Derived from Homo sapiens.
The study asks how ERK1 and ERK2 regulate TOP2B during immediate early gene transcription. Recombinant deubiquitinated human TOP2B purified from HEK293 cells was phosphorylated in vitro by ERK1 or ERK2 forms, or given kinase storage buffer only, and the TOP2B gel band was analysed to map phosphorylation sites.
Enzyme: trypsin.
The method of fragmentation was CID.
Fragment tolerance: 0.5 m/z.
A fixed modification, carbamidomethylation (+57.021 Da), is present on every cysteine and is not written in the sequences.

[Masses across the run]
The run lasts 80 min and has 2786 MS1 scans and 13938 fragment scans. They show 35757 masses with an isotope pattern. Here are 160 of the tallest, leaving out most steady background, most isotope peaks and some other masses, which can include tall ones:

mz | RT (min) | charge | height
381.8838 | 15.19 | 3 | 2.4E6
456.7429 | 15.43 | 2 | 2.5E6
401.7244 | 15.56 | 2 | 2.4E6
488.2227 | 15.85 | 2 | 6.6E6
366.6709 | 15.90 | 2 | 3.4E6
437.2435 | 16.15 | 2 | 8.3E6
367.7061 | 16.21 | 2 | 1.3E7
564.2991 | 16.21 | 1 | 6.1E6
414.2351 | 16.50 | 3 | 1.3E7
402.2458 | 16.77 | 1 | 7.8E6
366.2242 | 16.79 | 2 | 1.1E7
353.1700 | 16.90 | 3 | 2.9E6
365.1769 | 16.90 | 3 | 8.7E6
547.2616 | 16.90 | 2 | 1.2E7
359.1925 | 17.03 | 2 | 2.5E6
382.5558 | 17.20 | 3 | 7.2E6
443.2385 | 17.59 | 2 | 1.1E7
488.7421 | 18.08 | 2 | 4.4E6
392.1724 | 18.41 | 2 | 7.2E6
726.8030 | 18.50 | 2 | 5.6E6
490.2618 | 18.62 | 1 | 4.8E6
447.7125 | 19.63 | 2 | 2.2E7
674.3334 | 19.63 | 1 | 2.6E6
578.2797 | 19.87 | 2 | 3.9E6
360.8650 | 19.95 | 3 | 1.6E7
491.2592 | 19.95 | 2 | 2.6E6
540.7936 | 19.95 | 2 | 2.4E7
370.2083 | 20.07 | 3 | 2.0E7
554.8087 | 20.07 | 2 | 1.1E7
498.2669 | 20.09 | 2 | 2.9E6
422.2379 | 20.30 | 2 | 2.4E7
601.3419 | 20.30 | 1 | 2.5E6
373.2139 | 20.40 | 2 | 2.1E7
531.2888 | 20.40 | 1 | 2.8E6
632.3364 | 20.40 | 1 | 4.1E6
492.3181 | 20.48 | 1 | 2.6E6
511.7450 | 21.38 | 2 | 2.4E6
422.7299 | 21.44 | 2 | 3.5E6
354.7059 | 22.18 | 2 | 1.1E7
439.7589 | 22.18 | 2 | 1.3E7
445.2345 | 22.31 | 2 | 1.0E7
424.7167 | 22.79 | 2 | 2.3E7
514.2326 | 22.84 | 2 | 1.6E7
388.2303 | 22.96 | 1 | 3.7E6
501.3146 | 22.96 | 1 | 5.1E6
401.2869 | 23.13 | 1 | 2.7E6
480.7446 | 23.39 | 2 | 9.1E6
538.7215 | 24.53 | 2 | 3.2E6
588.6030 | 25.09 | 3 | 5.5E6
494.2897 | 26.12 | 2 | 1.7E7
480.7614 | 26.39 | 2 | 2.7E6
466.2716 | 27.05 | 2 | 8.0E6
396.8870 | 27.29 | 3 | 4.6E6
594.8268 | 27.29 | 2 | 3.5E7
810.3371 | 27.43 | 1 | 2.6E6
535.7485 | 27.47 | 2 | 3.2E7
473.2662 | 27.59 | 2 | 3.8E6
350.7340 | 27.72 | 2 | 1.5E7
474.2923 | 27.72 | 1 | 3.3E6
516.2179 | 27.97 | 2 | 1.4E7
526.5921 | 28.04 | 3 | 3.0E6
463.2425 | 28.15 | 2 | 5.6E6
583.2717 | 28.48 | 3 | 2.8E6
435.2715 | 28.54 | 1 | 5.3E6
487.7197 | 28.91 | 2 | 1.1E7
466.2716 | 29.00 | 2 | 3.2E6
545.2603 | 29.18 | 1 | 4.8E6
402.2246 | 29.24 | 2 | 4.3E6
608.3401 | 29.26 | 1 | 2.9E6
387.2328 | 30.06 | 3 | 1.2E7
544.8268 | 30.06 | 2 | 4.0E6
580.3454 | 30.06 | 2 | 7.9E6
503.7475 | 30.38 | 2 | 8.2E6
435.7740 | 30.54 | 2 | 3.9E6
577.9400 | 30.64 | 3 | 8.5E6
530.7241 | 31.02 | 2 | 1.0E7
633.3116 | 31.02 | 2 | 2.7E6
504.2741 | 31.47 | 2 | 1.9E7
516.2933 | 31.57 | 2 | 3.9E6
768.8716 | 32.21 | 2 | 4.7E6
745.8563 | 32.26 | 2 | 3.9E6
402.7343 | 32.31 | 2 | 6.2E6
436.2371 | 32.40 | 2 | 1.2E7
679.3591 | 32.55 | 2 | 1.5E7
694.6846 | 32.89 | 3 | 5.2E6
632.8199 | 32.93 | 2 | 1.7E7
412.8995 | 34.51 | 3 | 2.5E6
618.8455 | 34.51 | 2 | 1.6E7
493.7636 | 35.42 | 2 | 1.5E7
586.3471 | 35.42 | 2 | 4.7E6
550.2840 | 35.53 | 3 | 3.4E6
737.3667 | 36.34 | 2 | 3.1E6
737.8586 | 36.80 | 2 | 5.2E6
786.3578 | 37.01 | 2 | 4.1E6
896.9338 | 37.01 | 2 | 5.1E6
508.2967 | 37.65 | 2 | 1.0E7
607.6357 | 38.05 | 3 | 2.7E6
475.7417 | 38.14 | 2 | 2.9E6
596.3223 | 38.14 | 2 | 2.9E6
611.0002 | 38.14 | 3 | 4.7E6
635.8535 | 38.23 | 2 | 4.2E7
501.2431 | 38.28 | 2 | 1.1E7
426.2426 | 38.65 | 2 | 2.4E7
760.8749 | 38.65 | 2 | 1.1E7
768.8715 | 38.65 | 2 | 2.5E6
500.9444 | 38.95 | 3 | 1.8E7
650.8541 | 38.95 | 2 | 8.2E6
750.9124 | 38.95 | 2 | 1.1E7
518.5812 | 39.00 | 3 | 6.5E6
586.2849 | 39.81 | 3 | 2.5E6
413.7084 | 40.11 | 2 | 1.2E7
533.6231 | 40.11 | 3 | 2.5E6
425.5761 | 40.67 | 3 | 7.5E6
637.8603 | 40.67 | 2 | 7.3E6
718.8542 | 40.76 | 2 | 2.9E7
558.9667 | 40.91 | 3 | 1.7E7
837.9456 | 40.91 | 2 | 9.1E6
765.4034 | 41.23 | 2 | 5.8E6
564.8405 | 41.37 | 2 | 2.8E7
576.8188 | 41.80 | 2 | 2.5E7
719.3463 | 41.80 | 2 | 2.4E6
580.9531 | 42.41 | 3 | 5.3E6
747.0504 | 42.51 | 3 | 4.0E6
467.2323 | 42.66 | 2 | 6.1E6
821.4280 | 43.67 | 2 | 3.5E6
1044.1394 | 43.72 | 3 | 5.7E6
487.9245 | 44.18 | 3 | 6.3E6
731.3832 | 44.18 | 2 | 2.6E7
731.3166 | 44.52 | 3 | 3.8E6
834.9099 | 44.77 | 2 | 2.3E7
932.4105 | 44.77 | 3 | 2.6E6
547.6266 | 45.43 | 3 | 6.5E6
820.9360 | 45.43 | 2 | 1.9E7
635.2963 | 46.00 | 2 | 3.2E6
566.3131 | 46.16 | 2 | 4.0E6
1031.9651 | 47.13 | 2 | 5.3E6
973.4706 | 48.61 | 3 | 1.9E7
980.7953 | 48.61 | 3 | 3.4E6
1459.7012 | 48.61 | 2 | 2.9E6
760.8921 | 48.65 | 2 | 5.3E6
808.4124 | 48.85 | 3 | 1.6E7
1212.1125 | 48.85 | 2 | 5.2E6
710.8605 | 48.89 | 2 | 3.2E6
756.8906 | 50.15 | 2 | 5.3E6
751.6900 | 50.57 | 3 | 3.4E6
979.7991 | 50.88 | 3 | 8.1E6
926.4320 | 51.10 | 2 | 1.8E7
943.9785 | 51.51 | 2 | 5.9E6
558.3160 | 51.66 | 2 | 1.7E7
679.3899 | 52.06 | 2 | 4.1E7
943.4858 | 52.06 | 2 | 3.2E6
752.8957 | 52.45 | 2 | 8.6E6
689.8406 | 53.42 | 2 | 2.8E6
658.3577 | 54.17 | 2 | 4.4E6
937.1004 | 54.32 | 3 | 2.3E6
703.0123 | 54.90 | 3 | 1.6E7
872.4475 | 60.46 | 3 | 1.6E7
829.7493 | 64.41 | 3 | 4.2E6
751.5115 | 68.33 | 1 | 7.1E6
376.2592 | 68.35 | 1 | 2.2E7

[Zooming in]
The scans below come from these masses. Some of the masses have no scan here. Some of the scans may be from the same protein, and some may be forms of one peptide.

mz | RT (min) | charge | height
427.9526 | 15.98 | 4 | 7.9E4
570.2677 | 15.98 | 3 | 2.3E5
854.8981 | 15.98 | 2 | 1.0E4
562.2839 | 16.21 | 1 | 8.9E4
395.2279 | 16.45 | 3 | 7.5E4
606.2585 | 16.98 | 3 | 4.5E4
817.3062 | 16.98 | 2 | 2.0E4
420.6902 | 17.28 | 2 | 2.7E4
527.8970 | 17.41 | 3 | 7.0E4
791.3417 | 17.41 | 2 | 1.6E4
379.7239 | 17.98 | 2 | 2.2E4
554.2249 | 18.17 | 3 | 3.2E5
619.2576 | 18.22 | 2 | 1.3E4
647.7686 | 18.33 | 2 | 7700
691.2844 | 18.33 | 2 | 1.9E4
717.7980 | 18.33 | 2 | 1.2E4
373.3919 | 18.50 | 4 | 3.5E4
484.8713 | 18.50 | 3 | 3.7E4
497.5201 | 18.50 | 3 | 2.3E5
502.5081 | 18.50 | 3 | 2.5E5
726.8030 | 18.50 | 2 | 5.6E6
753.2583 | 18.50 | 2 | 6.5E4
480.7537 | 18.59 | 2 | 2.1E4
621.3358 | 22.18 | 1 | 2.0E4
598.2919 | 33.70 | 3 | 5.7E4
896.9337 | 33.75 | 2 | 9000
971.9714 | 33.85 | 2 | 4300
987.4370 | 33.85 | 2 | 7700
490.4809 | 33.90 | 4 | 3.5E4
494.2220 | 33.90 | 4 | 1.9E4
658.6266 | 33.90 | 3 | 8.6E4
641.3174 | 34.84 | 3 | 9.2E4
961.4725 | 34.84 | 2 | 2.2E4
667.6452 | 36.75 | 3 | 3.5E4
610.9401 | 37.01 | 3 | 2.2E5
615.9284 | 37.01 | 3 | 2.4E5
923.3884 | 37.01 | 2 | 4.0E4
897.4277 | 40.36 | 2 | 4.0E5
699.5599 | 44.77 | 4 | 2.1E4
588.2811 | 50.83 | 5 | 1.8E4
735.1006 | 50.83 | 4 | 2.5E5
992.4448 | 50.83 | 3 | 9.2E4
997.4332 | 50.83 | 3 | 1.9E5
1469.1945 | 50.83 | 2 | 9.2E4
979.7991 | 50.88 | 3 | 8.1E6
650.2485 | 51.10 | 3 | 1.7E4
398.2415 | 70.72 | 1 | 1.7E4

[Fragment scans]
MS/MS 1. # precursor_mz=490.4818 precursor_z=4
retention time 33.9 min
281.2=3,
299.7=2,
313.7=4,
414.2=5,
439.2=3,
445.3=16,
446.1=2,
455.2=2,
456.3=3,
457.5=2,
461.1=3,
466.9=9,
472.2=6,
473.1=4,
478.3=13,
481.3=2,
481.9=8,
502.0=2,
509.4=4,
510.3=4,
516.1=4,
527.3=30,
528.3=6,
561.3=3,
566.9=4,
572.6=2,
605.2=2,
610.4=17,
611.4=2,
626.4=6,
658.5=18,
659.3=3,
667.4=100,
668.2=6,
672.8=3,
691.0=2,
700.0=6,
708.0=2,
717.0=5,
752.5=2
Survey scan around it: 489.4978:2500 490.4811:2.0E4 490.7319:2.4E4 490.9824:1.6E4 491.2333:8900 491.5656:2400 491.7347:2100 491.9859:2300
Likeliest peptide: KVVEAVNSDSDSEFGIPK with a calcium ion in place of two protons (+37.947 Da); the site is not settled
Est. probability: 40%
Other contenders: n/a
Peak annotations:
ion	m/z
y4	414.2
b4-NH3	439.2
b4	456.3
b5-NH3	510.3
b5	527.3
b5 M+1	528.3
y5	561.3
y10^2+	566.9
y11^2+	610.4
b6	626.4
y12-H2O^2+	658.5
y12^2+	667.4
b13^2+	700.0
y13^2+	717.0

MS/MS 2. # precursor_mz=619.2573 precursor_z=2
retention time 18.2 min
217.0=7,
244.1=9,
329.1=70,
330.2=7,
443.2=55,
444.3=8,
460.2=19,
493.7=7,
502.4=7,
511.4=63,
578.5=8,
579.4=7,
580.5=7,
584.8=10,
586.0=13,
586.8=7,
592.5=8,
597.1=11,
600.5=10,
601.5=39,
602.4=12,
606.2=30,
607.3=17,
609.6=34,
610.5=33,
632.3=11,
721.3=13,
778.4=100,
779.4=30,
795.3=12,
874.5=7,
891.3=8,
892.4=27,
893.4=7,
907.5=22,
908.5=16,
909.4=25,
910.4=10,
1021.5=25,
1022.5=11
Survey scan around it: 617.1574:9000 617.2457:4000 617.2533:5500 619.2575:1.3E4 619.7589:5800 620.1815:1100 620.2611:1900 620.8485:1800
Likeliest peptide: SENEGDYNPGR
Est. probability: 99%
Other contenders: n/a
Peak annotations:
ion	m/z
b2	217.0
y3	329.1
y4	443.2
y4 M+1	444.3
b4	460.2
y9-H2O^2+	502.4
y9^2+	511.4
y5	606.2
b6	632.3
y6	721.3
y7	778.4
y7 M+1	779.4
b7	795.3
b8-H2O	891.3
b8-NH3	892.4
b8-NH3 M+1	893.4
y8	907.5
y8 M+1	908.5
b8	909.4
b8 M+1	910.4
y9	1021.5
y9 M+1	1022.5

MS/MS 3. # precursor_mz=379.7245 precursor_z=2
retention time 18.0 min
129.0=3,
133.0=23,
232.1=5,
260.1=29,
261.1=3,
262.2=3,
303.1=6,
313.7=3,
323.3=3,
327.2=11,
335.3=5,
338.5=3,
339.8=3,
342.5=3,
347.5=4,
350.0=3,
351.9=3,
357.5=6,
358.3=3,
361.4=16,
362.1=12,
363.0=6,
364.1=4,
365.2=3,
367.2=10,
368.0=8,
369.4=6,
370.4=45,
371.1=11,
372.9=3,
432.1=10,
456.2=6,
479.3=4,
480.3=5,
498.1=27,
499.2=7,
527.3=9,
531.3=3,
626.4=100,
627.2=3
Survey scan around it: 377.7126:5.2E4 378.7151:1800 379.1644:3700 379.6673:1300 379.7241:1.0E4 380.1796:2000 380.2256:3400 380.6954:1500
Likeliest peptide: KVVEAVN
Est. probability: 98%
Other contenders: n/a
Peak annotations:
ion	m/z
y1	133.0
y2	232.1
y3	303.1
b3	327.2
precursor-H2O^2+	370.4
y4	432.1
b4	456.2
b5	527.3
y5	531.3
b6	626.4
b6 M+1	627.2

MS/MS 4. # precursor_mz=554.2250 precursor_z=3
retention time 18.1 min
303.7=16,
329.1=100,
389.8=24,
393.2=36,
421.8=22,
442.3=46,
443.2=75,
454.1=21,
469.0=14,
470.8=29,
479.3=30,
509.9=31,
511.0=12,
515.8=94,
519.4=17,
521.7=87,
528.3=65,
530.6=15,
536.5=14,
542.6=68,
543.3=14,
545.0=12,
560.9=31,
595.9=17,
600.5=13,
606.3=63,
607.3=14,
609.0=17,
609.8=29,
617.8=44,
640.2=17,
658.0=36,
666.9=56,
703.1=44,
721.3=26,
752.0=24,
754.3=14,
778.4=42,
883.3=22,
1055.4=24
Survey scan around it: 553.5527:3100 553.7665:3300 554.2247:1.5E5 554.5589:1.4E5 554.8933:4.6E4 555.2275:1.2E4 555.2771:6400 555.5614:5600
Compared with scan 2, the neutral mass is about 423.15 Da heavier. Recurring here: that scan's y3, y4, y5, y6 and y7. Moved by the same mass: scan 2's b2 to 640.2 (b6 here), b4 to 883.3 (b8 here), b6 to 1055.4 (b10 here).
Likeliest peptide: KAS[+79.9663]GSENEGDYNPGR
Est. probability: 65%
Other contenders: KASGS[+79.9663]ENEGDYNPGR, 30%
Localization is not certain.
Peak annotations (first sequence):
ion	m/z
y5^2+	303.7
y3	329.1
y7^2+	389.8
b8-H3PO4^2+	393.2
b9-H3PO4^2+	421.8
b8^2+	442.3
y4	443.2
y8^2+	454.1
b9^2+	470.8
b10-H3PO4^2+	479.3
b10-H2O^2+	519.4
precursor-H3PO4^3+	521.7
b10^2+	528.3
b11-H3PO4^2+	560.9
y5	606.3
y5 M+1	607.3
b11^2+	609.8
b12-H3PO4^2+	617.8
b6	640.2
b12^2+	666.9
y6	721.3
b7	754.3
y7	778.4
b8	883.3
b10	1055.4

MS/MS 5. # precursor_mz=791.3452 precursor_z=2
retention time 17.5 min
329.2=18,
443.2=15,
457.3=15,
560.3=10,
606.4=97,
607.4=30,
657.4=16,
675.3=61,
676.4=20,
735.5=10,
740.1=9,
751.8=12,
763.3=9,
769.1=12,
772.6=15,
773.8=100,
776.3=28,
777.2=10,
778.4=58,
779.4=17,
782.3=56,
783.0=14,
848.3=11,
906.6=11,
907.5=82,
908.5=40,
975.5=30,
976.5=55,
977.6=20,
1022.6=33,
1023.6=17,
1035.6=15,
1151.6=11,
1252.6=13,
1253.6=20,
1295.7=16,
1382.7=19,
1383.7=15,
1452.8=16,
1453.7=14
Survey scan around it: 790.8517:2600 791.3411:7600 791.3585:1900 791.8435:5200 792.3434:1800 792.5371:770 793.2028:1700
Compared with scan 2, this peptide measures about 344.18 Da heavier. Recurring here: that scan's y3, y4, y5, y7 and y8. Moved by the same mass: scan 2's b6 to 976.5 (b10 here), b8 to 1253.6 (b12 here).
Likeliest peptide: KASGSEN[+0.9840]EGDYNPGR
Est. probability: 99%
Other contenders: n/a
Peak annotations:
ion	m/z
y3	329.2
y4	443.2
b6	560.3
y5	606.4
y5 M+1	607.4
b7-H2O	657.4
b7	675.3
b7 M+1	676.4
y7	778.4
y7 M+1	779.4
precursor-H2O^2+	782.3
y8	907.5
y8 M+1	908.5
b10	976.5
b10 M+1	977.6
y9	1022.6
y9 M+1	1023.6
y10	1151.6
b12	1253.6
y12	1295.7
y13	1382.7
y13 M+1	1383.7

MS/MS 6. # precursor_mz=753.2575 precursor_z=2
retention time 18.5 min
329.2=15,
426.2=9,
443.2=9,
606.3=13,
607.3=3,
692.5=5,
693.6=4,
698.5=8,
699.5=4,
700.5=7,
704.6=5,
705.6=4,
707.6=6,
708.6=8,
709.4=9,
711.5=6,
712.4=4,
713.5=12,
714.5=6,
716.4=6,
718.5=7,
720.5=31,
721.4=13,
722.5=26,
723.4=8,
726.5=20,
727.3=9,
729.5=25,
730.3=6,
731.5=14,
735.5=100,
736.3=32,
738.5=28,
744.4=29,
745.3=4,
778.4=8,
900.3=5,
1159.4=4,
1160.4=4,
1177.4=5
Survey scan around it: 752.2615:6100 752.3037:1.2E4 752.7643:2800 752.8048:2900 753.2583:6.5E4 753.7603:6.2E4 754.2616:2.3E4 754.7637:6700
Likeliest peptide: ASGSENEGDYNPGR, carrying an iron(III) ion in place of three protons (+52.911 Da) at an undetermined site
Est. probability: 40%
Other contenders: n/a
Peak annotations:
ion	m/z
y3	329.2
y4-NH3	426.2
y4	443.2
y5	606.3
y5 M+1	607.3
y6	721.4
precursor-H2O^2+	744.4
y7	778.4
b9	900.3
b11-H2O	1159.4
b11	1177.4

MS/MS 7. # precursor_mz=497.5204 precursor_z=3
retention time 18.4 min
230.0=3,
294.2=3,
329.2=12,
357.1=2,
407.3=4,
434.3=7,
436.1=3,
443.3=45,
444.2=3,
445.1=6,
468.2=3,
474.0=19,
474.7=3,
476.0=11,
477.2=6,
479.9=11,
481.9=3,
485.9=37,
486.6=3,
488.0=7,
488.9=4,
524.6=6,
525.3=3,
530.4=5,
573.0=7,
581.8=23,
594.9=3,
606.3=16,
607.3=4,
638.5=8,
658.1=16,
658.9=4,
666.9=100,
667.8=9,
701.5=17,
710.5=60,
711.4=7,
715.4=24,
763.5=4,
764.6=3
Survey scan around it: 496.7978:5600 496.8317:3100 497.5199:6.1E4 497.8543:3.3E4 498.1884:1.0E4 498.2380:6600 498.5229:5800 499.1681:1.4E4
Compared with scan 2, this peptide measures about 253.04 Da heavier. The peaks in common include scan 2's y3, y4 and y5.
Likeliest peptide: ASGSENEGDYNPGR with a calcium ion in place of two protons (+37.947 Da); the site is not settled
Est. probability: 90%
Other contenders: n/a
Peak annotations:
ion	m/z
y3	329.2
b7^2+	357.1
y4	443.3
y4 M+1	444.2
b10^2+	524.6
b11^2+	581.8
y10^2+	594.9
y5	606.3
y5 M+1	607.3
y11^2+	638.5
y12^2+	666.9
y13-H2O^2+	701.5
y13^2+	710.5

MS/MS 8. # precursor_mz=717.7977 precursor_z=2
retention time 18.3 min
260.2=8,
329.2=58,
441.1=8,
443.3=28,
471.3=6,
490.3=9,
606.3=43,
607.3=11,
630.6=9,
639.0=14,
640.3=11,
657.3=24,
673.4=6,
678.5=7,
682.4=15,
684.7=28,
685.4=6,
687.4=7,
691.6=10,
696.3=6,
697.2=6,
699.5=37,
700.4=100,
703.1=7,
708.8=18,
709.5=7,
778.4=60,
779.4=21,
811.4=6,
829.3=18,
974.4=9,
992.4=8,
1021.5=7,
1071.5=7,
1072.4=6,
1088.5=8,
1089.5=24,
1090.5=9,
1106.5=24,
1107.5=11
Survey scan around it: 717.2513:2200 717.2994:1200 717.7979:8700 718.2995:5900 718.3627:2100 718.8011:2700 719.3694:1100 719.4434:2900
Likeliest peptide: ASGS[-18.0106]ENEGDYNPGR
Est. probability: 35%
Other contenders: ASGSE[-18.0106]NEGDYNPGR, 30%; AS[-18.0106]GSENEGDYNPGR, 20%
Localization is not certain.
Peak annotations (first sequence):
ion	m/z
y3	329.2
y4	443.3
y5	606.3
y5 M+1	607.3
y12^2+	639.0
b7-NH3	640.3
b7	657.3
y13-H2O^2+	673.4
y13^2+	682.4
b8-H2O	696.3
b8-NH3	697.2
precursor-H2O^2+	708.8
y7	778.4
y7 M+1	779.4
b9-H2O	811.4
b9	829.3
b10-H2O	974.4
b10	992.4
y9	1021.5
b11-H2O	1088.5
b11	1106.5
b11 M+1	1107.5

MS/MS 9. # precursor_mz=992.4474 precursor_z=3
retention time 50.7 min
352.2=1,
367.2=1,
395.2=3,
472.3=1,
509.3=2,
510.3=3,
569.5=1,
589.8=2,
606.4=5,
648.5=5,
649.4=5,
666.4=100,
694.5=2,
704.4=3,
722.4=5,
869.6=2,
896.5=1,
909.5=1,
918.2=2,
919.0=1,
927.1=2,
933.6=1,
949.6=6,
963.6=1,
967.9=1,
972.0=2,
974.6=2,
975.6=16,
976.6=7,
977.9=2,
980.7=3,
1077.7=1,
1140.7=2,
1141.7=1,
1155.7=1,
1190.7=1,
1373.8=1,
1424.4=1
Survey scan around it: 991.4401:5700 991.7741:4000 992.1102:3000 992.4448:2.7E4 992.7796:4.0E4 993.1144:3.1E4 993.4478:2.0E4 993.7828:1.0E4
Likeliest peptide: KTSFDQDSDVDIFPSDFPTEPPSLPR with a calcium ion in place of two protons (+37.947 Da); the site is not settled
Est. probability: 40%
Other contenders: n/a
Peak annotations:
ion	m/z
y6-H2O	648.5
y6-NH3	649.4
y6	666.4
y9-H2O	975.6
y10	1140.7
y10 M+1	1141.7

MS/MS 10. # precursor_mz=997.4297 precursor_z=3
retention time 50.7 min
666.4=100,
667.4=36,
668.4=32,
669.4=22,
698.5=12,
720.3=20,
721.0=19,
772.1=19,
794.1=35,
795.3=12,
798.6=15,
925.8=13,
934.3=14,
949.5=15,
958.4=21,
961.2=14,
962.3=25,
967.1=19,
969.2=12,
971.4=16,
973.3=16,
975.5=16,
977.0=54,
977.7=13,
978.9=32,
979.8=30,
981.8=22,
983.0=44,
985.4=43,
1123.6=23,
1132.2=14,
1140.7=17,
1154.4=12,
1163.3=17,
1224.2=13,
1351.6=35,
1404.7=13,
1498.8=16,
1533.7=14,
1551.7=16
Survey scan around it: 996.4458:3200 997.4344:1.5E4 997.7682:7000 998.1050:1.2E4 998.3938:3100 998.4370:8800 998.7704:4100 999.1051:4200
Likeliest peptide: KTSFDQDSDVDIFPSDFPTEPPSLPR and an iron(III) ion in place of three protons (+52.911 Da), position not fixed by the fragments
Est. probability: 40%
Other contenders: n/a
Peak annotations:
ion	m/z
y6	666.4
y6 M+1	667.4
y13^2+	720.3
y14^2+	794.1
y7	795.3
y16^2+	934.3
b10 or y10-NH3	1123.6
y10	1140.7
b20^2+	1163.3
b12	1404.7
b13-H2O	1533.7
b13	1551.7

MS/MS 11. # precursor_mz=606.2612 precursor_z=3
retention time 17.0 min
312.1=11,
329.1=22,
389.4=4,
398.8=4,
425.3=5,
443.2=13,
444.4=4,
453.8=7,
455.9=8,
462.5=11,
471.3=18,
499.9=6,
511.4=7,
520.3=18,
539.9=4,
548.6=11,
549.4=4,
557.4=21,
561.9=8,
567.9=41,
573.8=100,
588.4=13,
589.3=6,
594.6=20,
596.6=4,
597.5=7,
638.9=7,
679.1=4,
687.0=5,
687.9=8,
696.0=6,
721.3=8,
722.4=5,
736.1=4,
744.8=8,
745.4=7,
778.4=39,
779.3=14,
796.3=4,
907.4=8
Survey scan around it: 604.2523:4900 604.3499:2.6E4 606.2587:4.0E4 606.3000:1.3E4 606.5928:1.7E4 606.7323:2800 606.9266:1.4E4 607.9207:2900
Relative to scan 2, the neutral mass is about 579.26 Da heavier. Recurring here: that scan's y3, y4, y6, y7 and y8. Shifted by that mass: scan 2's b2 to 796.3 (b7 here).
Likeliest peptide: RKAS[+79.9663]GSENEGDYNPGR
Est. probability: 80%
Other contenders: RKASGS[+79.9663]ENEGDYNPGR, 10%
Localization is not certain.
Peak annotations (first sequence):
ion	m/z
y3-NH3	312.1
y3	329.1
y4	443.2
y4 M+1	444.4
b8^2+	455.9
b9-H3PO4^2+	471.3
b10-H3PO4^2+	499.9
b9^2+	520.3
b11-H3PO4^2+	557.4
precursor-H3PO4^3+	573.8
b12^2+	687.9
b13-H3PO4^2+	696.0
y6	721.3
y7	778.4
b7	796.3
y8	907.4

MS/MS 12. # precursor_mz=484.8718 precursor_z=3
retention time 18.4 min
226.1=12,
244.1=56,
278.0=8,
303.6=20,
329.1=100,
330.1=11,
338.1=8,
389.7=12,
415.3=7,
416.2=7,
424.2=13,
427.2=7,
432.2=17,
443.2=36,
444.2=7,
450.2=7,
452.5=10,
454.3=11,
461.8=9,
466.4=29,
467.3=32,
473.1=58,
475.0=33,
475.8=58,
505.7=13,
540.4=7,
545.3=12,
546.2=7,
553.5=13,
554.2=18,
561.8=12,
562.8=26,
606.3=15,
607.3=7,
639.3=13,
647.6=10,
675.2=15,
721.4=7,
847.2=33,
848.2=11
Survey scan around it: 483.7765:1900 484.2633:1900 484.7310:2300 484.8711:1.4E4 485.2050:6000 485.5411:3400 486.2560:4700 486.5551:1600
Against scan 7, the neutral mass is about 37.95 Da lighter. Recurring here: scan 7's y3, y4 and y5. Moved by the same mass, divided by the ion's charge: that scan's b7^2+ to 338.1, b10^2+ to 505.7, b11^2+ to 562.8, y12^2+ to 647.6.
Likeliest peptide: ASGSENEGDYNPGR
Est. probability: 99%
Other contenders: n/a
Peak annotations:
ion	m/z
y5^2+	303.6
y3	329.1
b7^2+	338.1
y7^2+	389.7
b9-H2O^2+	415.3
b9^2+	424.2
b5	432.2
y4	443.2
y4 M+1	444.2
y8^2+	454.3
b10^2+	505.7
b11^2+	562.8
y5	606.3
y5 M+1	607.3
y12^2+	647.6
b7	675.2
y6	721.4
b9	847.2
b9 M+1	848.2

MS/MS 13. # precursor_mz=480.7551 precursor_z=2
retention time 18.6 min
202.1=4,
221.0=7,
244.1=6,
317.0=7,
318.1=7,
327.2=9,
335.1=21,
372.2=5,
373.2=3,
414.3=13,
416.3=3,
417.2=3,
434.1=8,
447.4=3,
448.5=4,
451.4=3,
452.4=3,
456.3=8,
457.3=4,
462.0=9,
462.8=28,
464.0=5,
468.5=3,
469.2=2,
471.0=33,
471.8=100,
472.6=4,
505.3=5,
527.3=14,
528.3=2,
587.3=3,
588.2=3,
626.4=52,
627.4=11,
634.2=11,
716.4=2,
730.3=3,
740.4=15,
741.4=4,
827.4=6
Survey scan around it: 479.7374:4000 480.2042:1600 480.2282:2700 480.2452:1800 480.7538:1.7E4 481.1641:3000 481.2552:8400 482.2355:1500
Relative to scan 3, this peptide measures about 202.06 Da heavier. The peaks in common include that scan's b3, b4, b5 and b6. Moved by the same mass: that scan's y1 to 335.1 (y3 here), y2 to 434.1 (y4 here), y3 to 505.3 (y5 here), y4 to 634.2 (y6 here).
Likeliest peptide: KVVEAVNSD
Est. probability: 99%
Other contenders: n/a
Peak annotations:
ion	m/z
y2	221.0
y3-H2O	317.0
b3	327.2
y3	335.1
b8^2+	414.3
y4-NH3	417.2
y4	434.1
b4	456.3
precursor-H2O^2+	471.8
y5	505.3
b5	527.3
b5 M+1	528.3
b6	626.4
b6 M+1	627.4
y6	634.2
y7-NH3	716.4
b7	740.4
b7 M+1	741.4
b8	827.4

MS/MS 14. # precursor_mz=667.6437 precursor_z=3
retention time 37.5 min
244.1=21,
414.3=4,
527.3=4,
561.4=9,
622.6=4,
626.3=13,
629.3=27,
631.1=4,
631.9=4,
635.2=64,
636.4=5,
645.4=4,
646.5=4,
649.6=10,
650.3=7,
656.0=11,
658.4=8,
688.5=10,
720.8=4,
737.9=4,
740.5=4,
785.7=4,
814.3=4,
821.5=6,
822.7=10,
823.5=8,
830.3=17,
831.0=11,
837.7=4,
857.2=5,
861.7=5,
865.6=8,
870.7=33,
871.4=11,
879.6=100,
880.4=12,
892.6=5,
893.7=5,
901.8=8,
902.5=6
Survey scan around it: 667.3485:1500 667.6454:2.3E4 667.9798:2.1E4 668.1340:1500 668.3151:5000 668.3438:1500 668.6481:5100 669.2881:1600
Likeliest peptide: KVVEAVNS[+79.9663]DSDSEFGIPK
Est. probability: 40%
Other contenders: KVVEAVNSDS[+79.9663]DSEFGIPK, 30%; KVVEAVNSDSDS[+79.9663]EFGIPK, 25%
Localization is not certain.
Peak annotations (first sequence):
ion	m/z
y2	244.1
y4	414.3
b5	527.3
y5	561.4
b6	626.3
precursor-H3PO4^3+	635.2
y12^2+	688.5
b13^2+	720.8
y13^2+	737.9
b7	740.5
b15^2+	822.7
b16-H3PO4^2+	830.3
b16-H2O^2+	870.7
b16^2+	879.6
y8	892.6

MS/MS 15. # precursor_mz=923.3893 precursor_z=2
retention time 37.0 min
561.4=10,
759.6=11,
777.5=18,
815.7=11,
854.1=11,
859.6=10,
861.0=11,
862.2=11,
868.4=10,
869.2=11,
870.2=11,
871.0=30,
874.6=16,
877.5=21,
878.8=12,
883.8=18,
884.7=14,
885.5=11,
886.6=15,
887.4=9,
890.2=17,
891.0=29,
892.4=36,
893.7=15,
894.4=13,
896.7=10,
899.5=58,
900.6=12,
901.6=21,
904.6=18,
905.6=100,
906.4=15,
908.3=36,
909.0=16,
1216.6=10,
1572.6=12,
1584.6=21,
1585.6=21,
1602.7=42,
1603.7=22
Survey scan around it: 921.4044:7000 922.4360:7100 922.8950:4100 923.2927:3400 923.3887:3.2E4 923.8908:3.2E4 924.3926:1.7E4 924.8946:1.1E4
Likeliest peptide: VVEAVNSDSDSEFGIPK with an iron(III) ion in place of three protons (+52.911 Da); the site is not settled
Est. probability: 40%
Other contenders: n/a
Peak annotations:
ion	m/z
y5	561.4
y7	777.5
y8	892.4
y11-H2O	1216.6
b15-H2O	1584.6
b15	1602.7
b15 M+1	1603.7

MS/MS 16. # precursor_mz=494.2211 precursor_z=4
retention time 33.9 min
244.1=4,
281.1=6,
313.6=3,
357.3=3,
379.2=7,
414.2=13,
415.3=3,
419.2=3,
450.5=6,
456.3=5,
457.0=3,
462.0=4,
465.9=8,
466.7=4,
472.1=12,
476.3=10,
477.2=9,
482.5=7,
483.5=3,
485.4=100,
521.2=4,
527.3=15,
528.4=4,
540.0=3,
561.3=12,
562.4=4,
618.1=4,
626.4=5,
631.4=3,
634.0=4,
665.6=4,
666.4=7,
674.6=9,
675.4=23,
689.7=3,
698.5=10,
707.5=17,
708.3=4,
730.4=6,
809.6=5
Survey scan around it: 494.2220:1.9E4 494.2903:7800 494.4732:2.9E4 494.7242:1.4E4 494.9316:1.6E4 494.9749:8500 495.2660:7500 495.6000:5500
Relative to scan 13, this peptide measures about 1013.36 Da heavier. The peaks in common include that scan's b4, b5 and b6.
Likeliest peptide: KVVEAVNSDSDSEFGIPK, carrying an iron(III) ion in place of three protons (+52.911 Da) at an undetermined site
Est. probability: 90%
Other contenders: n/a
Peak annotations:
ion	m/z
y2	244.1
y3	357.3
y4	414.2
y4 M+1	415.3
b4	456.3
b9^2+	472.1
b5	527.3
b5 M+1	528.4
y5	561.3
y5 M+1	562.4
b6	626.4
y12^2+	674.6
b13-H2O^2+	698.5
b13^2+	707.5

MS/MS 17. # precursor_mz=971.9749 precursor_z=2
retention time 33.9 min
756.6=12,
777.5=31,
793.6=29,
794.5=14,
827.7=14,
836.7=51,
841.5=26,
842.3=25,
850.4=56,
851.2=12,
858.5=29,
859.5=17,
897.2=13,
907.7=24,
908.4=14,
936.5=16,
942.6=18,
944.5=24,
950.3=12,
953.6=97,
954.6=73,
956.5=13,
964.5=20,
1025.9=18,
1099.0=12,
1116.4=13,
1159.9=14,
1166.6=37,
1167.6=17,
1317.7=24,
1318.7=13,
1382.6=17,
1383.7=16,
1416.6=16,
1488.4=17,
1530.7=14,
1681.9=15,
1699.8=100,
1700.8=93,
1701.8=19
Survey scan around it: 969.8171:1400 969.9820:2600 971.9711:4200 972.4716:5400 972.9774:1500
Likeliest peptide: no confident match

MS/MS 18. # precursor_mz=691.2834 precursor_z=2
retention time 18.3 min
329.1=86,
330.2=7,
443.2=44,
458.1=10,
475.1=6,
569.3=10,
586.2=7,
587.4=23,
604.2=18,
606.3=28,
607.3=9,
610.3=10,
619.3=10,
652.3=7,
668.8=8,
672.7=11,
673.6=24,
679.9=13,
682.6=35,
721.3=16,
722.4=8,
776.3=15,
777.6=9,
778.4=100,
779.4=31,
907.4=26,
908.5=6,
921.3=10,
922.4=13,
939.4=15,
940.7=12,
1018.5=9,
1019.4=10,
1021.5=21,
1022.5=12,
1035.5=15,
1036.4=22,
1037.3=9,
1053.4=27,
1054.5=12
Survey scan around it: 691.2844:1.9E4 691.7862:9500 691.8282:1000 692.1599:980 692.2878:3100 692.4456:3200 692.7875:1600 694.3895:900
Relative to scan 12, the neutral mass is about 71.04 Da lighter. The peaks in common include scan 12's y3, y4, y5 and y6. Moved by the same mass: that scan's b7 to 604.2 (b6 here), b9 to 776.3 (b8 here).
Likeliest peptide: SGSENEGDYNPGR
Est. probability: 99%
Other contenders: n/a
Peak annotations:
ion	m/z
y3	329.1
y4	443.2
b5-NH3	458.1
b5	475.1
b6-H2O	586.2
b6	604.2
y5	606.3
y5 M+1	607.3
y11^2+	619.3
precursor-H2O^2+	682.6
y6	721.3
y6 M+1	722.4
b8	776.3
y7	778.4
y7 M+1	779.4
y8	907.4
y8 M+1	908.5
b9-H2O	921.3
b9-NH3	922.4
b9	939.4
y9	1021.5
y9 M+1	1022.5
b10-NH3	1036.4
b10-NH3 M+1	1037.3
b10	1053.4
b10 M+1	1054.5

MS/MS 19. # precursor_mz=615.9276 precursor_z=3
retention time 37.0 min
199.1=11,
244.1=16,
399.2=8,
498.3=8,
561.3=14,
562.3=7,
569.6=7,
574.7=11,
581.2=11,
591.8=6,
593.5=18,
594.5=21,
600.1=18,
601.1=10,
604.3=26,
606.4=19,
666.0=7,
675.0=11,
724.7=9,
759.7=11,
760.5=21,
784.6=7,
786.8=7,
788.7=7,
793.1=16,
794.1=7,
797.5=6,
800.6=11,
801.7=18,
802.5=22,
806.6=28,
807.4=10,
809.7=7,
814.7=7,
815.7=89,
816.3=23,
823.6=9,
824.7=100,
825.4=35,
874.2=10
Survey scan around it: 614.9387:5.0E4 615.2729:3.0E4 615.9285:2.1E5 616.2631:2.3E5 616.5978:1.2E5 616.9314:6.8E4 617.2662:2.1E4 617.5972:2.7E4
Likeliest peptide: VVEAVNSDSDSEFGIPK plus an iron(III) ion in place of three protons (+52.911 Da), site not determined
Est. probability: 40%
Other contenders: n/a
Peak annotations:
ion	m/z
b2	199.1
y2	244.1
b4	399.2
b5	498.3
y5	561.3
y5 M+1	562.3
b11-H2O^2+	569.6
y12^2+	675.0
y13^2+	724.7
y14^2+	759.7
b15^2+	801.7
y15-H2O^2+ or y15-NH3^2+	815.7
y15^2+	824.7
y16^2+	874.2

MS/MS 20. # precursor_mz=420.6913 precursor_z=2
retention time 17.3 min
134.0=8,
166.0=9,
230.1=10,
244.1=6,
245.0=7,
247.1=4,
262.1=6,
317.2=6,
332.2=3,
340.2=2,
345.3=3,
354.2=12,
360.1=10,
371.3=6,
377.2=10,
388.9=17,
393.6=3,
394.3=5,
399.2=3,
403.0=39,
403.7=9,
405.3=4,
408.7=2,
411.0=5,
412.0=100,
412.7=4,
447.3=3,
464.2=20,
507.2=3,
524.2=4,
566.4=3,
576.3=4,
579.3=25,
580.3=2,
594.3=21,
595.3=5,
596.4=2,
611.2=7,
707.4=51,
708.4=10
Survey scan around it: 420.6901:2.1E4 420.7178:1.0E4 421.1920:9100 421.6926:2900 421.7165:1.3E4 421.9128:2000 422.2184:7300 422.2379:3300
Likeliest peptide: KTSFDQD
Est. probability: 99%
Other contenders: n/a
Peak annotations:
ion	m/z
y1	134.0
b2	230.1
y2-H2O	244.1
y2-NH3	245.0
y2	262.1
b3	317.2
b6^2+	354.2
y3-NH3	360.1
y3	377.2
precursor-H2O^2+	412.0
b4-NH3	447.3
b4	464.2
y4-NH3	507.2
y4	524.2
b5	579.3
b5 M+1	580.3
y5	611.2
b6	707.4
b6 M+1	708.4

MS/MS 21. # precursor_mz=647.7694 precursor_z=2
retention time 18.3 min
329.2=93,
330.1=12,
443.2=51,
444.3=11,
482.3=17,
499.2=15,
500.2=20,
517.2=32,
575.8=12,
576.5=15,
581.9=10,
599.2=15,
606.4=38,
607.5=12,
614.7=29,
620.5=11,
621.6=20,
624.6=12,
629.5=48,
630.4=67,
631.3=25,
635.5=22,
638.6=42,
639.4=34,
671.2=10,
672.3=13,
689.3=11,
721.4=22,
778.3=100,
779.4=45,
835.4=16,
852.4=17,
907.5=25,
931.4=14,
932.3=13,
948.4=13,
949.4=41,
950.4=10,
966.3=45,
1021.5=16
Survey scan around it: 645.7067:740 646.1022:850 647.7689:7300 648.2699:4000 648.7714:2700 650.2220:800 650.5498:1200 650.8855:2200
Compared with scan 2, this peptide measures about 57.02 Da heavier. Recurring here: scan 2's y3, y4, y5, y6, y7, y8 and y9. Moved by the same mass: scan 2's b4 to 517.2 (b5 here), b6 to 689.3 (b7 here), b7 to 852.4 (b8 here), b8 to 966.3 (b9 here).
Likeliest peptide: GSENEGDYNPGR
Est. probability: 99%
Other contenders: n/a
Peak annotations:
ion	m/z
y3	329.2
y4	443.2
y4 M+1	444.3
b5-H2O	499.2
b5-NH3	500.2
b5	517.2
y10^2+	575.8
y5	606.4
y5 M+1	607.5
precursor-H2O^2+	638.6
b7-H2O	671.2
b7-NH3	672.3
b7	689.3
y6	721.4
y7	778.3
y7 M+1	779.4
b8	852.4
y8	907.5
b9-H2O	948.4
b9	966.3
y9	1021.5

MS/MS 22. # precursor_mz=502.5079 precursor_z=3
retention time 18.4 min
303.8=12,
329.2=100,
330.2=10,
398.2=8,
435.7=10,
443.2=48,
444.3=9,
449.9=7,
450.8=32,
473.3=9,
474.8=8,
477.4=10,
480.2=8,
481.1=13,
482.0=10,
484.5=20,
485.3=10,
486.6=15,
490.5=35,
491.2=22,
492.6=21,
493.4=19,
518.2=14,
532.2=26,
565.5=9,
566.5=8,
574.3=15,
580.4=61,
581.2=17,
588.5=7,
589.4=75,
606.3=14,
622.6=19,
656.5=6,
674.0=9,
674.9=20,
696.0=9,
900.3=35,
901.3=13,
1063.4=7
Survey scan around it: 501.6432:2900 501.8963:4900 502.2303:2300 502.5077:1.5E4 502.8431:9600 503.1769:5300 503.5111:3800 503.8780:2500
Likeliest peptide: ASGSENEGDYNPGR, carrying an iron(III) ion in place of three protons (+52.911 Da) at an undetermined site
Est. probability: 40%
Other contenders: n/a
Peak annotations:
ion	m/z
y5^2+	303.8
y3	329.2
y4	443.2
y4 M+1	444.3
b9^2+	450.8
y8^2+	481.1
a6	518.2
b10^2+	532.2
b11-H2O^2+	580.4
y5-H2O	588.5
b11^2+	589.4
y5	606.3
y12^2+	674.0
b9	900.3
b9 M+1	901.3
b10	1063.4

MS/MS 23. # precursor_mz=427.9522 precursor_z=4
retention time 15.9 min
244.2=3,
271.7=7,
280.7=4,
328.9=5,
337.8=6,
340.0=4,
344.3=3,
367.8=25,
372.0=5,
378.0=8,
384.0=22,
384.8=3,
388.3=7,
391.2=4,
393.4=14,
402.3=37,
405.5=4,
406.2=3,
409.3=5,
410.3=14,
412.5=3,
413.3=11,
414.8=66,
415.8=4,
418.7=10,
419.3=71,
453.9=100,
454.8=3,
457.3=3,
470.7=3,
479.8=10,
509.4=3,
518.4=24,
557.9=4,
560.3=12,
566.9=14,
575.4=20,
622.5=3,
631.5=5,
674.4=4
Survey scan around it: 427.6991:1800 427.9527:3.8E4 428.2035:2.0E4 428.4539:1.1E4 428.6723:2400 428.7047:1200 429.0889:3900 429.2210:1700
Likeliest peptide: KASGSENEGDYNPGRK
Est. probability: 90%
Other contenders: n/a
Peak annotations:
ion	m/z
b4	344.3
y6^2+	367.8
y10^3+	384.0
b8-H2O^2+	393.4
b8^2+	402.3
b5-H2O	413.3
y8^2+	453.9
y4	457.3
y9^2+	518.4
b6	560.3
y10^2+	575.4
b7	674.4

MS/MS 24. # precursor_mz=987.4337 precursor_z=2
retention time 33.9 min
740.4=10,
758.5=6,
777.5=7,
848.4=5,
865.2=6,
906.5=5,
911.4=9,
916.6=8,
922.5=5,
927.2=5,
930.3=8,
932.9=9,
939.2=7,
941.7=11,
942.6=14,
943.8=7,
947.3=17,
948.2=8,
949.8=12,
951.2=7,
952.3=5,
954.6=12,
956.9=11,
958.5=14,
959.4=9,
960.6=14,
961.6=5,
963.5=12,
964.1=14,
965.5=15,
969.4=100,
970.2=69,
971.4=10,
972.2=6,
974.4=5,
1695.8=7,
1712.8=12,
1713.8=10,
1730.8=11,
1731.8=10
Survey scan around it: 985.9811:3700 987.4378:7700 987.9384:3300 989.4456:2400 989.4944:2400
Likeliest peptide: KVVEAVNSDSDSEFGIPK + an iron(III) ion in place of three protons (+52.911 Da) (site open)
Est. probability: 40%
Other contenders: n/a
Peak annotations:
ion	m/z
b7	740.4
y7	777.5
y8-H2O	927.2
b9	942.6
b9 M+1	943.8
b16-H2O	1712.8
b16	1730.8
b16 M+1	1731.8

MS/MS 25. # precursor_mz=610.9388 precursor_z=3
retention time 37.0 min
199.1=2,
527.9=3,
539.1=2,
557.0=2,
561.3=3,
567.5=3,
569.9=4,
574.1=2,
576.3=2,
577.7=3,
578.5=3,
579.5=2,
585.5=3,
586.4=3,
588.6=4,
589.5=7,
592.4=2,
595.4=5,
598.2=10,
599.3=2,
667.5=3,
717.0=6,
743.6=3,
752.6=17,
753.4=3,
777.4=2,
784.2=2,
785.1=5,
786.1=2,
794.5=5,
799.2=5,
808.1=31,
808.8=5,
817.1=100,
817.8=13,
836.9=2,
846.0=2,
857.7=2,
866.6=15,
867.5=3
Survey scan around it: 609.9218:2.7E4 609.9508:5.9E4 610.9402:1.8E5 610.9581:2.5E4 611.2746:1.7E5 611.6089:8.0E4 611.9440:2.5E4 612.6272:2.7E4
Likeliest peptide: VVEAVNSDSDSEFGIPK with a calcium ion in place of two protons (+37.947 Da); the site is not settled
Est. probability: 40%
Other contenders: n/a
Peak annotations:
ion	m/z
b2	199.1
b10^2+	527.9
y5	561.3
y12^2+	667.5
y13^2+	717.0
y14^2+	752.6
y7	777.4
b15^2+	794.5
y15-H2O^2+	808.1
y15^2+	817.1
y16^2+	866.6

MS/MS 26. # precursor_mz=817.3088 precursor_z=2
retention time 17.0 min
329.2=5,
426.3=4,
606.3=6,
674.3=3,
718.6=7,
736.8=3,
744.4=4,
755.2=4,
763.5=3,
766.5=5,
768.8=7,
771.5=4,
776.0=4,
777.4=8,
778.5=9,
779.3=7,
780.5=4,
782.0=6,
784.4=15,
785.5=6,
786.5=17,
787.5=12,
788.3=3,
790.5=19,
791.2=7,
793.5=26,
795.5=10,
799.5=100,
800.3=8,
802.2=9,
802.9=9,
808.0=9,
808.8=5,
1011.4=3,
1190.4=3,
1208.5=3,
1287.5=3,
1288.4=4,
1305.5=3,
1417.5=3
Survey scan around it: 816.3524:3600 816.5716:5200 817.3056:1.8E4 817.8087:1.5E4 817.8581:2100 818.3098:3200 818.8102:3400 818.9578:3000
Likeliest peptide: KASGSENEGDYNPGR + an iron(III) ion in place of three protons (+52.911 Da) (site open)
Est. probability: 40%
Other contenders: n/a
Peak annotations:
ion	m/z
y3	329.2
y4-NH3	426.3
y5	606.3
b7	674.3
y7	778.5
precursor-H2O^2+	808.0
b10-NH3	1011.4
b12-H2O	1287.5
b12-NH3	1288.4
b12	1305.5
y13-NH3	1417.5

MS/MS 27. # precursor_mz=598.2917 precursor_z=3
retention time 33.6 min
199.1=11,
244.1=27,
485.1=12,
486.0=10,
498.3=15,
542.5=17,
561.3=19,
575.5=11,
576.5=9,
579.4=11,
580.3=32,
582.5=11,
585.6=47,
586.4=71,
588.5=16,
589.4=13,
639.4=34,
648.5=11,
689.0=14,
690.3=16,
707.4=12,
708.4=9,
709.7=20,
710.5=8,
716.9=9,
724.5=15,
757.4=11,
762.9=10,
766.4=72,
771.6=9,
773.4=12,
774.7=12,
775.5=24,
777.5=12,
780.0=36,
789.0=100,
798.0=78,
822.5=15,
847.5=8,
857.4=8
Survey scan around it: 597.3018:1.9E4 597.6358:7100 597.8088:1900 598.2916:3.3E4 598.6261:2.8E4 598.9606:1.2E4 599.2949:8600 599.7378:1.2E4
Likeliest peptide: VVEAVNSDSDSEFGIPK
Est. probability: 90%
Other contenders: n/a
Peak annotations:
ion	m/z
b2	199.1
y2	244.1
b5	498.3
y5	561.3
y12-H2O^2+	639.4
y12^2+	648.5
y13-H2O^2+	689.0
y6	690.3
y14-H2O^2+	724.5
b15-H2O^2+	766.4
b15^2+	775.5
y7	777.5
y15-H2O^2+	789.0
y15^2+	798.0
y16^2+	847.5

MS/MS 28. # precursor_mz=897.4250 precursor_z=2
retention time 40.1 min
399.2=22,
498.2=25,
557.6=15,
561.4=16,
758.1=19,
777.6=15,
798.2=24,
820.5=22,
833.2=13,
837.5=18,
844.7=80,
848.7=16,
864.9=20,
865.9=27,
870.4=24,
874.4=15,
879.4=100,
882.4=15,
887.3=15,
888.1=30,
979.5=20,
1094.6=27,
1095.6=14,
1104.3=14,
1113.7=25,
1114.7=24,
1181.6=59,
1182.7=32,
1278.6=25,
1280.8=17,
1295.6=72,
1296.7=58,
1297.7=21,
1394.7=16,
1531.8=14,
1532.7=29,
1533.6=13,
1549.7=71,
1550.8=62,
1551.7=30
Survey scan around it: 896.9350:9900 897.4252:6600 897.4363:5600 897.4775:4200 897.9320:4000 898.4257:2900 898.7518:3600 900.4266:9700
Relative to scan 27, the neutral mass is about 0.98 Da heavier. Shared peaks include scan 27's b5, y5 and y7.
Likeliest peptide: VVEAVN[+0.9840]SDSDSEFGIPK
Est. probability: 90%
Other contenders: VVEAVNSDSDSEFGIPK via the M+1 peak, 5%
The extra dalton could be deamidation or an isotope peak.
Peak annotations (first sequence):
ion	m/z
b4	399.2
b5	498.2
y5	561.4
y7	777.6
y8-H2O or a9	874.4
precursor-H2O^2+	888.1
y9	979.5
y10	1094.6
y10 M+1	1095.6
y11	1181.6
y11 M+1	1182.7
y12-H2O	1278.6
y12	1296.7
y12 M+1	1297.7
b15-H2O	1532.7
b15-H2O M+1	1533.6

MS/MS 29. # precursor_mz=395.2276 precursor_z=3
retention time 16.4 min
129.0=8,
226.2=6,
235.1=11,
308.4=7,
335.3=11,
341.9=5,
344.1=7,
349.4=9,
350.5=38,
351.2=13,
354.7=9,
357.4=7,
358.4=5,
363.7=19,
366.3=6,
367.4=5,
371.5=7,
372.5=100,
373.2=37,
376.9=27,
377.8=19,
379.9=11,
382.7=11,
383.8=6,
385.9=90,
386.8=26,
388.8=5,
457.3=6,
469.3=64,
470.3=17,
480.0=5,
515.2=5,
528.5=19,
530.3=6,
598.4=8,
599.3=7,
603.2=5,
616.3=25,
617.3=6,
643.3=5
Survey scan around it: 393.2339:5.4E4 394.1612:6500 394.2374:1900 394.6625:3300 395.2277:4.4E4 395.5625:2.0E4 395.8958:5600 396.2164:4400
Likeliest peptide: KPSSDTVPKPK
Est. probability: 99%
Other contenders: n/a
Peak annotations:
ion	m/z
y1-H2O	129.0
y6^2+	335.3
b7-H2O^2+	349.4
y3	372.5
y4	469.3
y4 M+1	470.3
y9^2+	480.0
b5	515.2
y10^2+	528.5
b6-H2O	598.4
b6	616.3
b6 M+1	617.3

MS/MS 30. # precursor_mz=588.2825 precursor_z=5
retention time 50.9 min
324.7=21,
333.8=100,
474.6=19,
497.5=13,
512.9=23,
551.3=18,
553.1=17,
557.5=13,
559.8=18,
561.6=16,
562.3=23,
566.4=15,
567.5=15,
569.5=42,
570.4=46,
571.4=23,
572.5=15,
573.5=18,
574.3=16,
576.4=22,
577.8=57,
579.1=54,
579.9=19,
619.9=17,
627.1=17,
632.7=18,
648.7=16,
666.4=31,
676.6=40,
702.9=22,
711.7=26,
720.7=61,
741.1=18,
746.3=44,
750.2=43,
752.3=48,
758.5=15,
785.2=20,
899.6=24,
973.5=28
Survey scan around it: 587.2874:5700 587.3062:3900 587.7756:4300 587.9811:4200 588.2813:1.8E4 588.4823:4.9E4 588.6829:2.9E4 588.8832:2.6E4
Likeliest peptide: KTSFDQDSDVDIFPSDFPTEPPSLPR
Est. probability: 90%
Other contenders: n/a
Peak annotations:
ion	m/z
y6^2+	333.8
y9^2+	497.5
b9^2+	512.9
a5 or y5-H2O	551.3
b5-NH3 or b10^2+	562.3
y5	569.5
b5	579.1
b11^2+	619.9
y6	666.4
b12^2+	676.6
y13^2+	720.7
b13^2+	750.2
b16^2+	899.6

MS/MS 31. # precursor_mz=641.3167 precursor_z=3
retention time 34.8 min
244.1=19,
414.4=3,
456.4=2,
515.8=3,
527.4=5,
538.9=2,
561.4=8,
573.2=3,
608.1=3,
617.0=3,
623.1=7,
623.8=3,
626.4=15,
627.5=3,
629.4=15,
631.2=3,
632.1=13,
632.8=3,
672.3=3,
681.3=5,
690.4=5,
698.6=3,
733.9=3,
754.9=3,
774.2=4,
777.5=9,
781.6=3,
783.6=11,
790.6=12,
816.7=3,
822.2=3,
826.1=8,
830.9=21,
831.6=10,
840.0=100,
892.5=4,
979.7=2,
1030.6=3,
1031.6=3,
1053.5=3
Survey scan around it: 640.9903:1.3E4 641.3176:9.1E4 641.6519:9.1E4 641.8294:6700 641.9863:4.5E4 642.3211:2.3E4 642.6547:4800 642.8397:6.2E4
Relative to scan 28, this peptide measures about 128.09 Da heavier. Shared peaks include scan 28's y5, y7 and y9. Shifted by that mass: that scan's b4 to 527.4 (b5 here), b5 to 626.4 (b6 here).
Likeliest peptide: KVVEAVN[+0.9840]SDSDSEFGIPK
Est. probability: 90%
Other contenders: n/a
Peak annotations:
ion	m/z
y2	244.1
y4	414.4
b4	456.4
b10^2+	515.8
b5	527.4
y5	561.4
b12^2+	617.0
b6	626.4
b6 M+1	627.5
b13^2+	681.3
y6	690.4
y13^2+	698.6
y14^2+	733.9
b14^2+	754.9
y7	777.5
b15^2+	783.6
b16-H2O^2+	830.9
b16^2+	840.0
y8	892.5
y9	979.7
b10	1030.6
b10 M+1	1031.6

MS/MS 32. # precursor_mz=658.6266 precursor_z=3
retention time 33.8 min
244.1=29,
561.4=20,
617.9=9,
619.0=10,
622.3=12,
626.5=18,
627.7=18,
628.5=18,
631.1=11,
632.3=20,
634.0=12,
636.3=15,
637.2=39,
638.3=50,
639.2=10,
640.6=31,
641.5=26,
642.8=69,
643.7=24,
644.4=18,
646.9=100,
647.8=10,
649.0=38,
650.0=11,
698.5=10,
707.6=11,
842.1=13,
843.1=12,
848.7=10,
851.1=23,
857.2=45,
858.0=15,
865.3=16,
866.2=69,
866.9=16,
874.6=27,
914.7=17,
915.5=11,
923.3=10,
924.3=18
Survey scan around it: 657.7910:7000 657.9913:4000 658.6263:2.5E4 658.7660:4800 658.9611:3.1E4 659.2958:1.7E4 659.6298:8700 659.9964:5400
Likeliest peptide: KVVEAVNSDSDSEFGIPK, carrying an iron(III) ion in place of three protons (+52.911 Da) at an undetermined site
Est. probability: 40%
Other contenders: n/a
Peak annotations:
ion	m/z
y2	244.1
y5	561.4
y11^2+	617.9
b6	626.5
b12^2+	642.8
b13-H2O^2+	698.5
b13^2+	707.6
b16-H2O^2+	857.2
b16^2+	866.2
b17^2+ or y17-H2O^2+	914.7
y17^2+	923.3

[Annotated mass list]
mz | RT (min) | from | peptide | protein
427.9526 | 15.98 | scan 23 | KASGSENEGDYNPGRK | TOP2B
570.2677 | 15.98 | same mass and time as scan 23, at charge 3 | KASGSENEGDYNPGRK | TOP2B
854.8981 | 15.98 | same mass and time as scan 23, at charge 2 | KASGSENEGDYNPGRK | TOP2B
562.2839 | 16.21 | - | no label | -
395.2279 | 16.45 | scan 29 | KPSSDTVPKPK | TOP2B
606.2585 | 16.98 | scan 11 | RKAS[+79.9663]GSENEGDYNPGR (site uncertain) | TOP2B
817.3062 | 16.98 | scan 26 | KASGSENEGDYNPGR with an iron(III) ion in place of three protons (+52.911 Da); the site is not settled (only a guess) | TOP2B, if the peptide is right
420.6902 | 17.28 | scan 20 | KTSFDQD | TOP2B
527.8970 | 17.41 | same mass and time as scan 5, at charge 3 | KASGSEN[+0.9840]EGDYNPGR | TOP2B
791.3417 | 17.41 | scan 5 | KASGSEN[+0.9840]EGDYNPGR | TOP2B
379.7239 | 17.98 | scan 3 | KVVEAVN | TOP2B
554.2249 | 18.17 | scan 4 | KAS[+79.9663]GSENEGDYNPGR (site uncertain) | TOP2B
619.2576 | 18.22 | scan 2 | SENEGDYNPGR | TOP2B
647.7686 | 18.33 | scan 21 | GSENEGDYNPGR | TOP2B
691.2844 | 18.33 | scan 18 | SGSENEGDYNPGR | TOP2B
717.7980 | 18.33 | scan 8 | ASGS[-18.0106]ENEGDYNPGR (site uncertain) | TOP2B
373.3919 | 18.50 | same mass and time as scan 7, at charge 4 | ASGSENEGDYNPGR with a calcium ion in place of two protons (+37.947 Da) (unlocalised) | TOP2B
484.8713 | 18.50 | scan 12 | ASGSENEGDYNPGR | TOP2B
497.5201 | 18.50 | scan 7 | ASGSENEGDYNPGR with a calcium ion in place of two protons (+37.947 Da) (unlocalised) | TOP2B
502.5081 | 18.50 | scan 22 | ASGSENEGDYNPGR + an iron(III) ion in place of three protons (+52.911 Da) (site open) (only a guess) | TOP2B, if the peptide is right
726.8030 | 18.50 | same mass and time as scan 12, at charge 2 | ASGSENEGDYNPGR | TOP2B
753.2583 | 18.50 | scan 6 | ASGSENEGDYNPGR + an iron(III) ion in place of three protons (+52.911 Da) (site open) (only a guess) | TOP2B, if the peptide is right
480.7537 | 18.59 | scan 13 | KVVEAVNSD | TOP2B
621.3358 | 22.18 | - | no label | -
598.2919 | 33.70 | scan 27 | VVEAVNSDSDSEFGIPK | TOP2B
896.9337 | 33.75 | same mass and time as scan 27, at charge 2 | VVEAVNSDSDSEFGIPK | TOP2B
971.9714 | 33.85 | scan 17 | no label | -
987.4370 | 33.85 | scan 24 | KVVEAVNSDSDSEFGIPK with an iron(III) ion in place of three protons (+52.911 Da); the site is not settled (only a guess) | TOP2B, if the peptide is right
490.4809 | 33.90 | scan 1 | KVVEAVNSDSDSEFGIPK plus a calcium ion in place of two protons (+37.947 Da), site not determined (only a guess) | TOP2B, if the peptide is right
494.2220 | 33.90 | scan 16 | KVVEAVNSDSDSEFGIPK, carrying an iron(III) ion in place of three protons (+52.911 Da) at an undetermined site | TOP2B
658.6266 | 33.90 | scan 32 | KVVEAVNSDSDSEFGIPK + an iron(III) ion in place of three protons (+52.911 Da) (site open) (only a guess) | TOP2B, if the peptide is right
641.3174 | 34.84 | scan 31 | KVVEAVN[+0.9840]SDSDSEFGIPK | TOP2B
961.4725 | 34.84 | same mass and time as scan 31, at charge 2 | KVVEAVN[+0.9840]SDSDSEFGIPK | TOP2B
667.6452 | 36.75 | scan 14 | KVVEAVNS[+79.9663]DSDSEFGIPK (site uncertain) | TOP2B
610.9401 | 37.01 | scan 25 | VVEAVNSDSDSEFGIPK with a calcium ion in place of two protons (+37.947 Da) (unlocalised) (only a guess) | TOP2B, if the peptide is right
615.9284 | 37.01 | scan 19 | VVEAVNSDSDSEFGIPK and an iron(III) ion in place of three protons (+52.911 Da), position not fixed by the fragments (only a guess) | TOP2B, if the peptide is right
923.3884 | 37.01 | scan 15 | VVEAVNSDSDSEFGIPK plus an iron(III) ion in place of three protons (+52.911 Da), site not determined (only a guess) | TOP2B, if the peptide is right
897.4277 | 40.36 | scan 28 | VVEAVN[+0.9840]SDSDSEFGIPK | TOP2B
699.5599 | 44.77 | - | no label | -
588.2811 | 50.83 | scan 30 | KTSFDQDSDVDIFPSDFPTEPPSLPR | TOP2B
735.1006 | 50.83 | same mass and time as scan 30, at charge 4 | KTSFDQDSDVDIFPSDFPTEPPSLPR | TOP2B
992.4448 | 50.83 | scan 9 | KTSFDQDSDVDIFPSDFPTEPPSLPR + a calcium ion in place of two protons (+37.947 Da) (site open) (only a guess) | TOP2B, if the peptide is right
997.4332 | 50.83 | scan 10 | KTSFDQDSDVDIFPSDFPTEPPSLPR and an iron(III) ion in place of three protons (+52.911 Da), position not fixed by the fragments (only a guess) | TOP2B, if the peptide is right
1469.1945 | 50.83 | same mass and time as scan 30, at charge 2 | KTSFDQDSDVDIFPSDFPTEPPSLPR | TOP2B
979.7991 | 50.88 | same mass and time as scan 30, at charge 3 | KTSFDQDSDVDIFPSDFPTEPPSLPR | TOP2B
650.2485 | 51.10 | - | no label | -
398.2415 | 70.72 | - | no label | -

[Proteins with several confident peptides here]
- Scans 2, 3, 4, 5, 7, 8, 11, 12, 13, 14, 16, 18, 20, 21, 23, 27, 28, 29, 30 and 31: 14 peptides of DNA topoisomerase 2-beta (TOP2B, Q02880). These scans cover residues 1498-1508, 1515-1532, 1547-1563 and 1574-1599 of its 1626 residues. Scans 1, 6, 9, 10, 15, 19, 22, 24, 25, 26 and 32 may belong here too.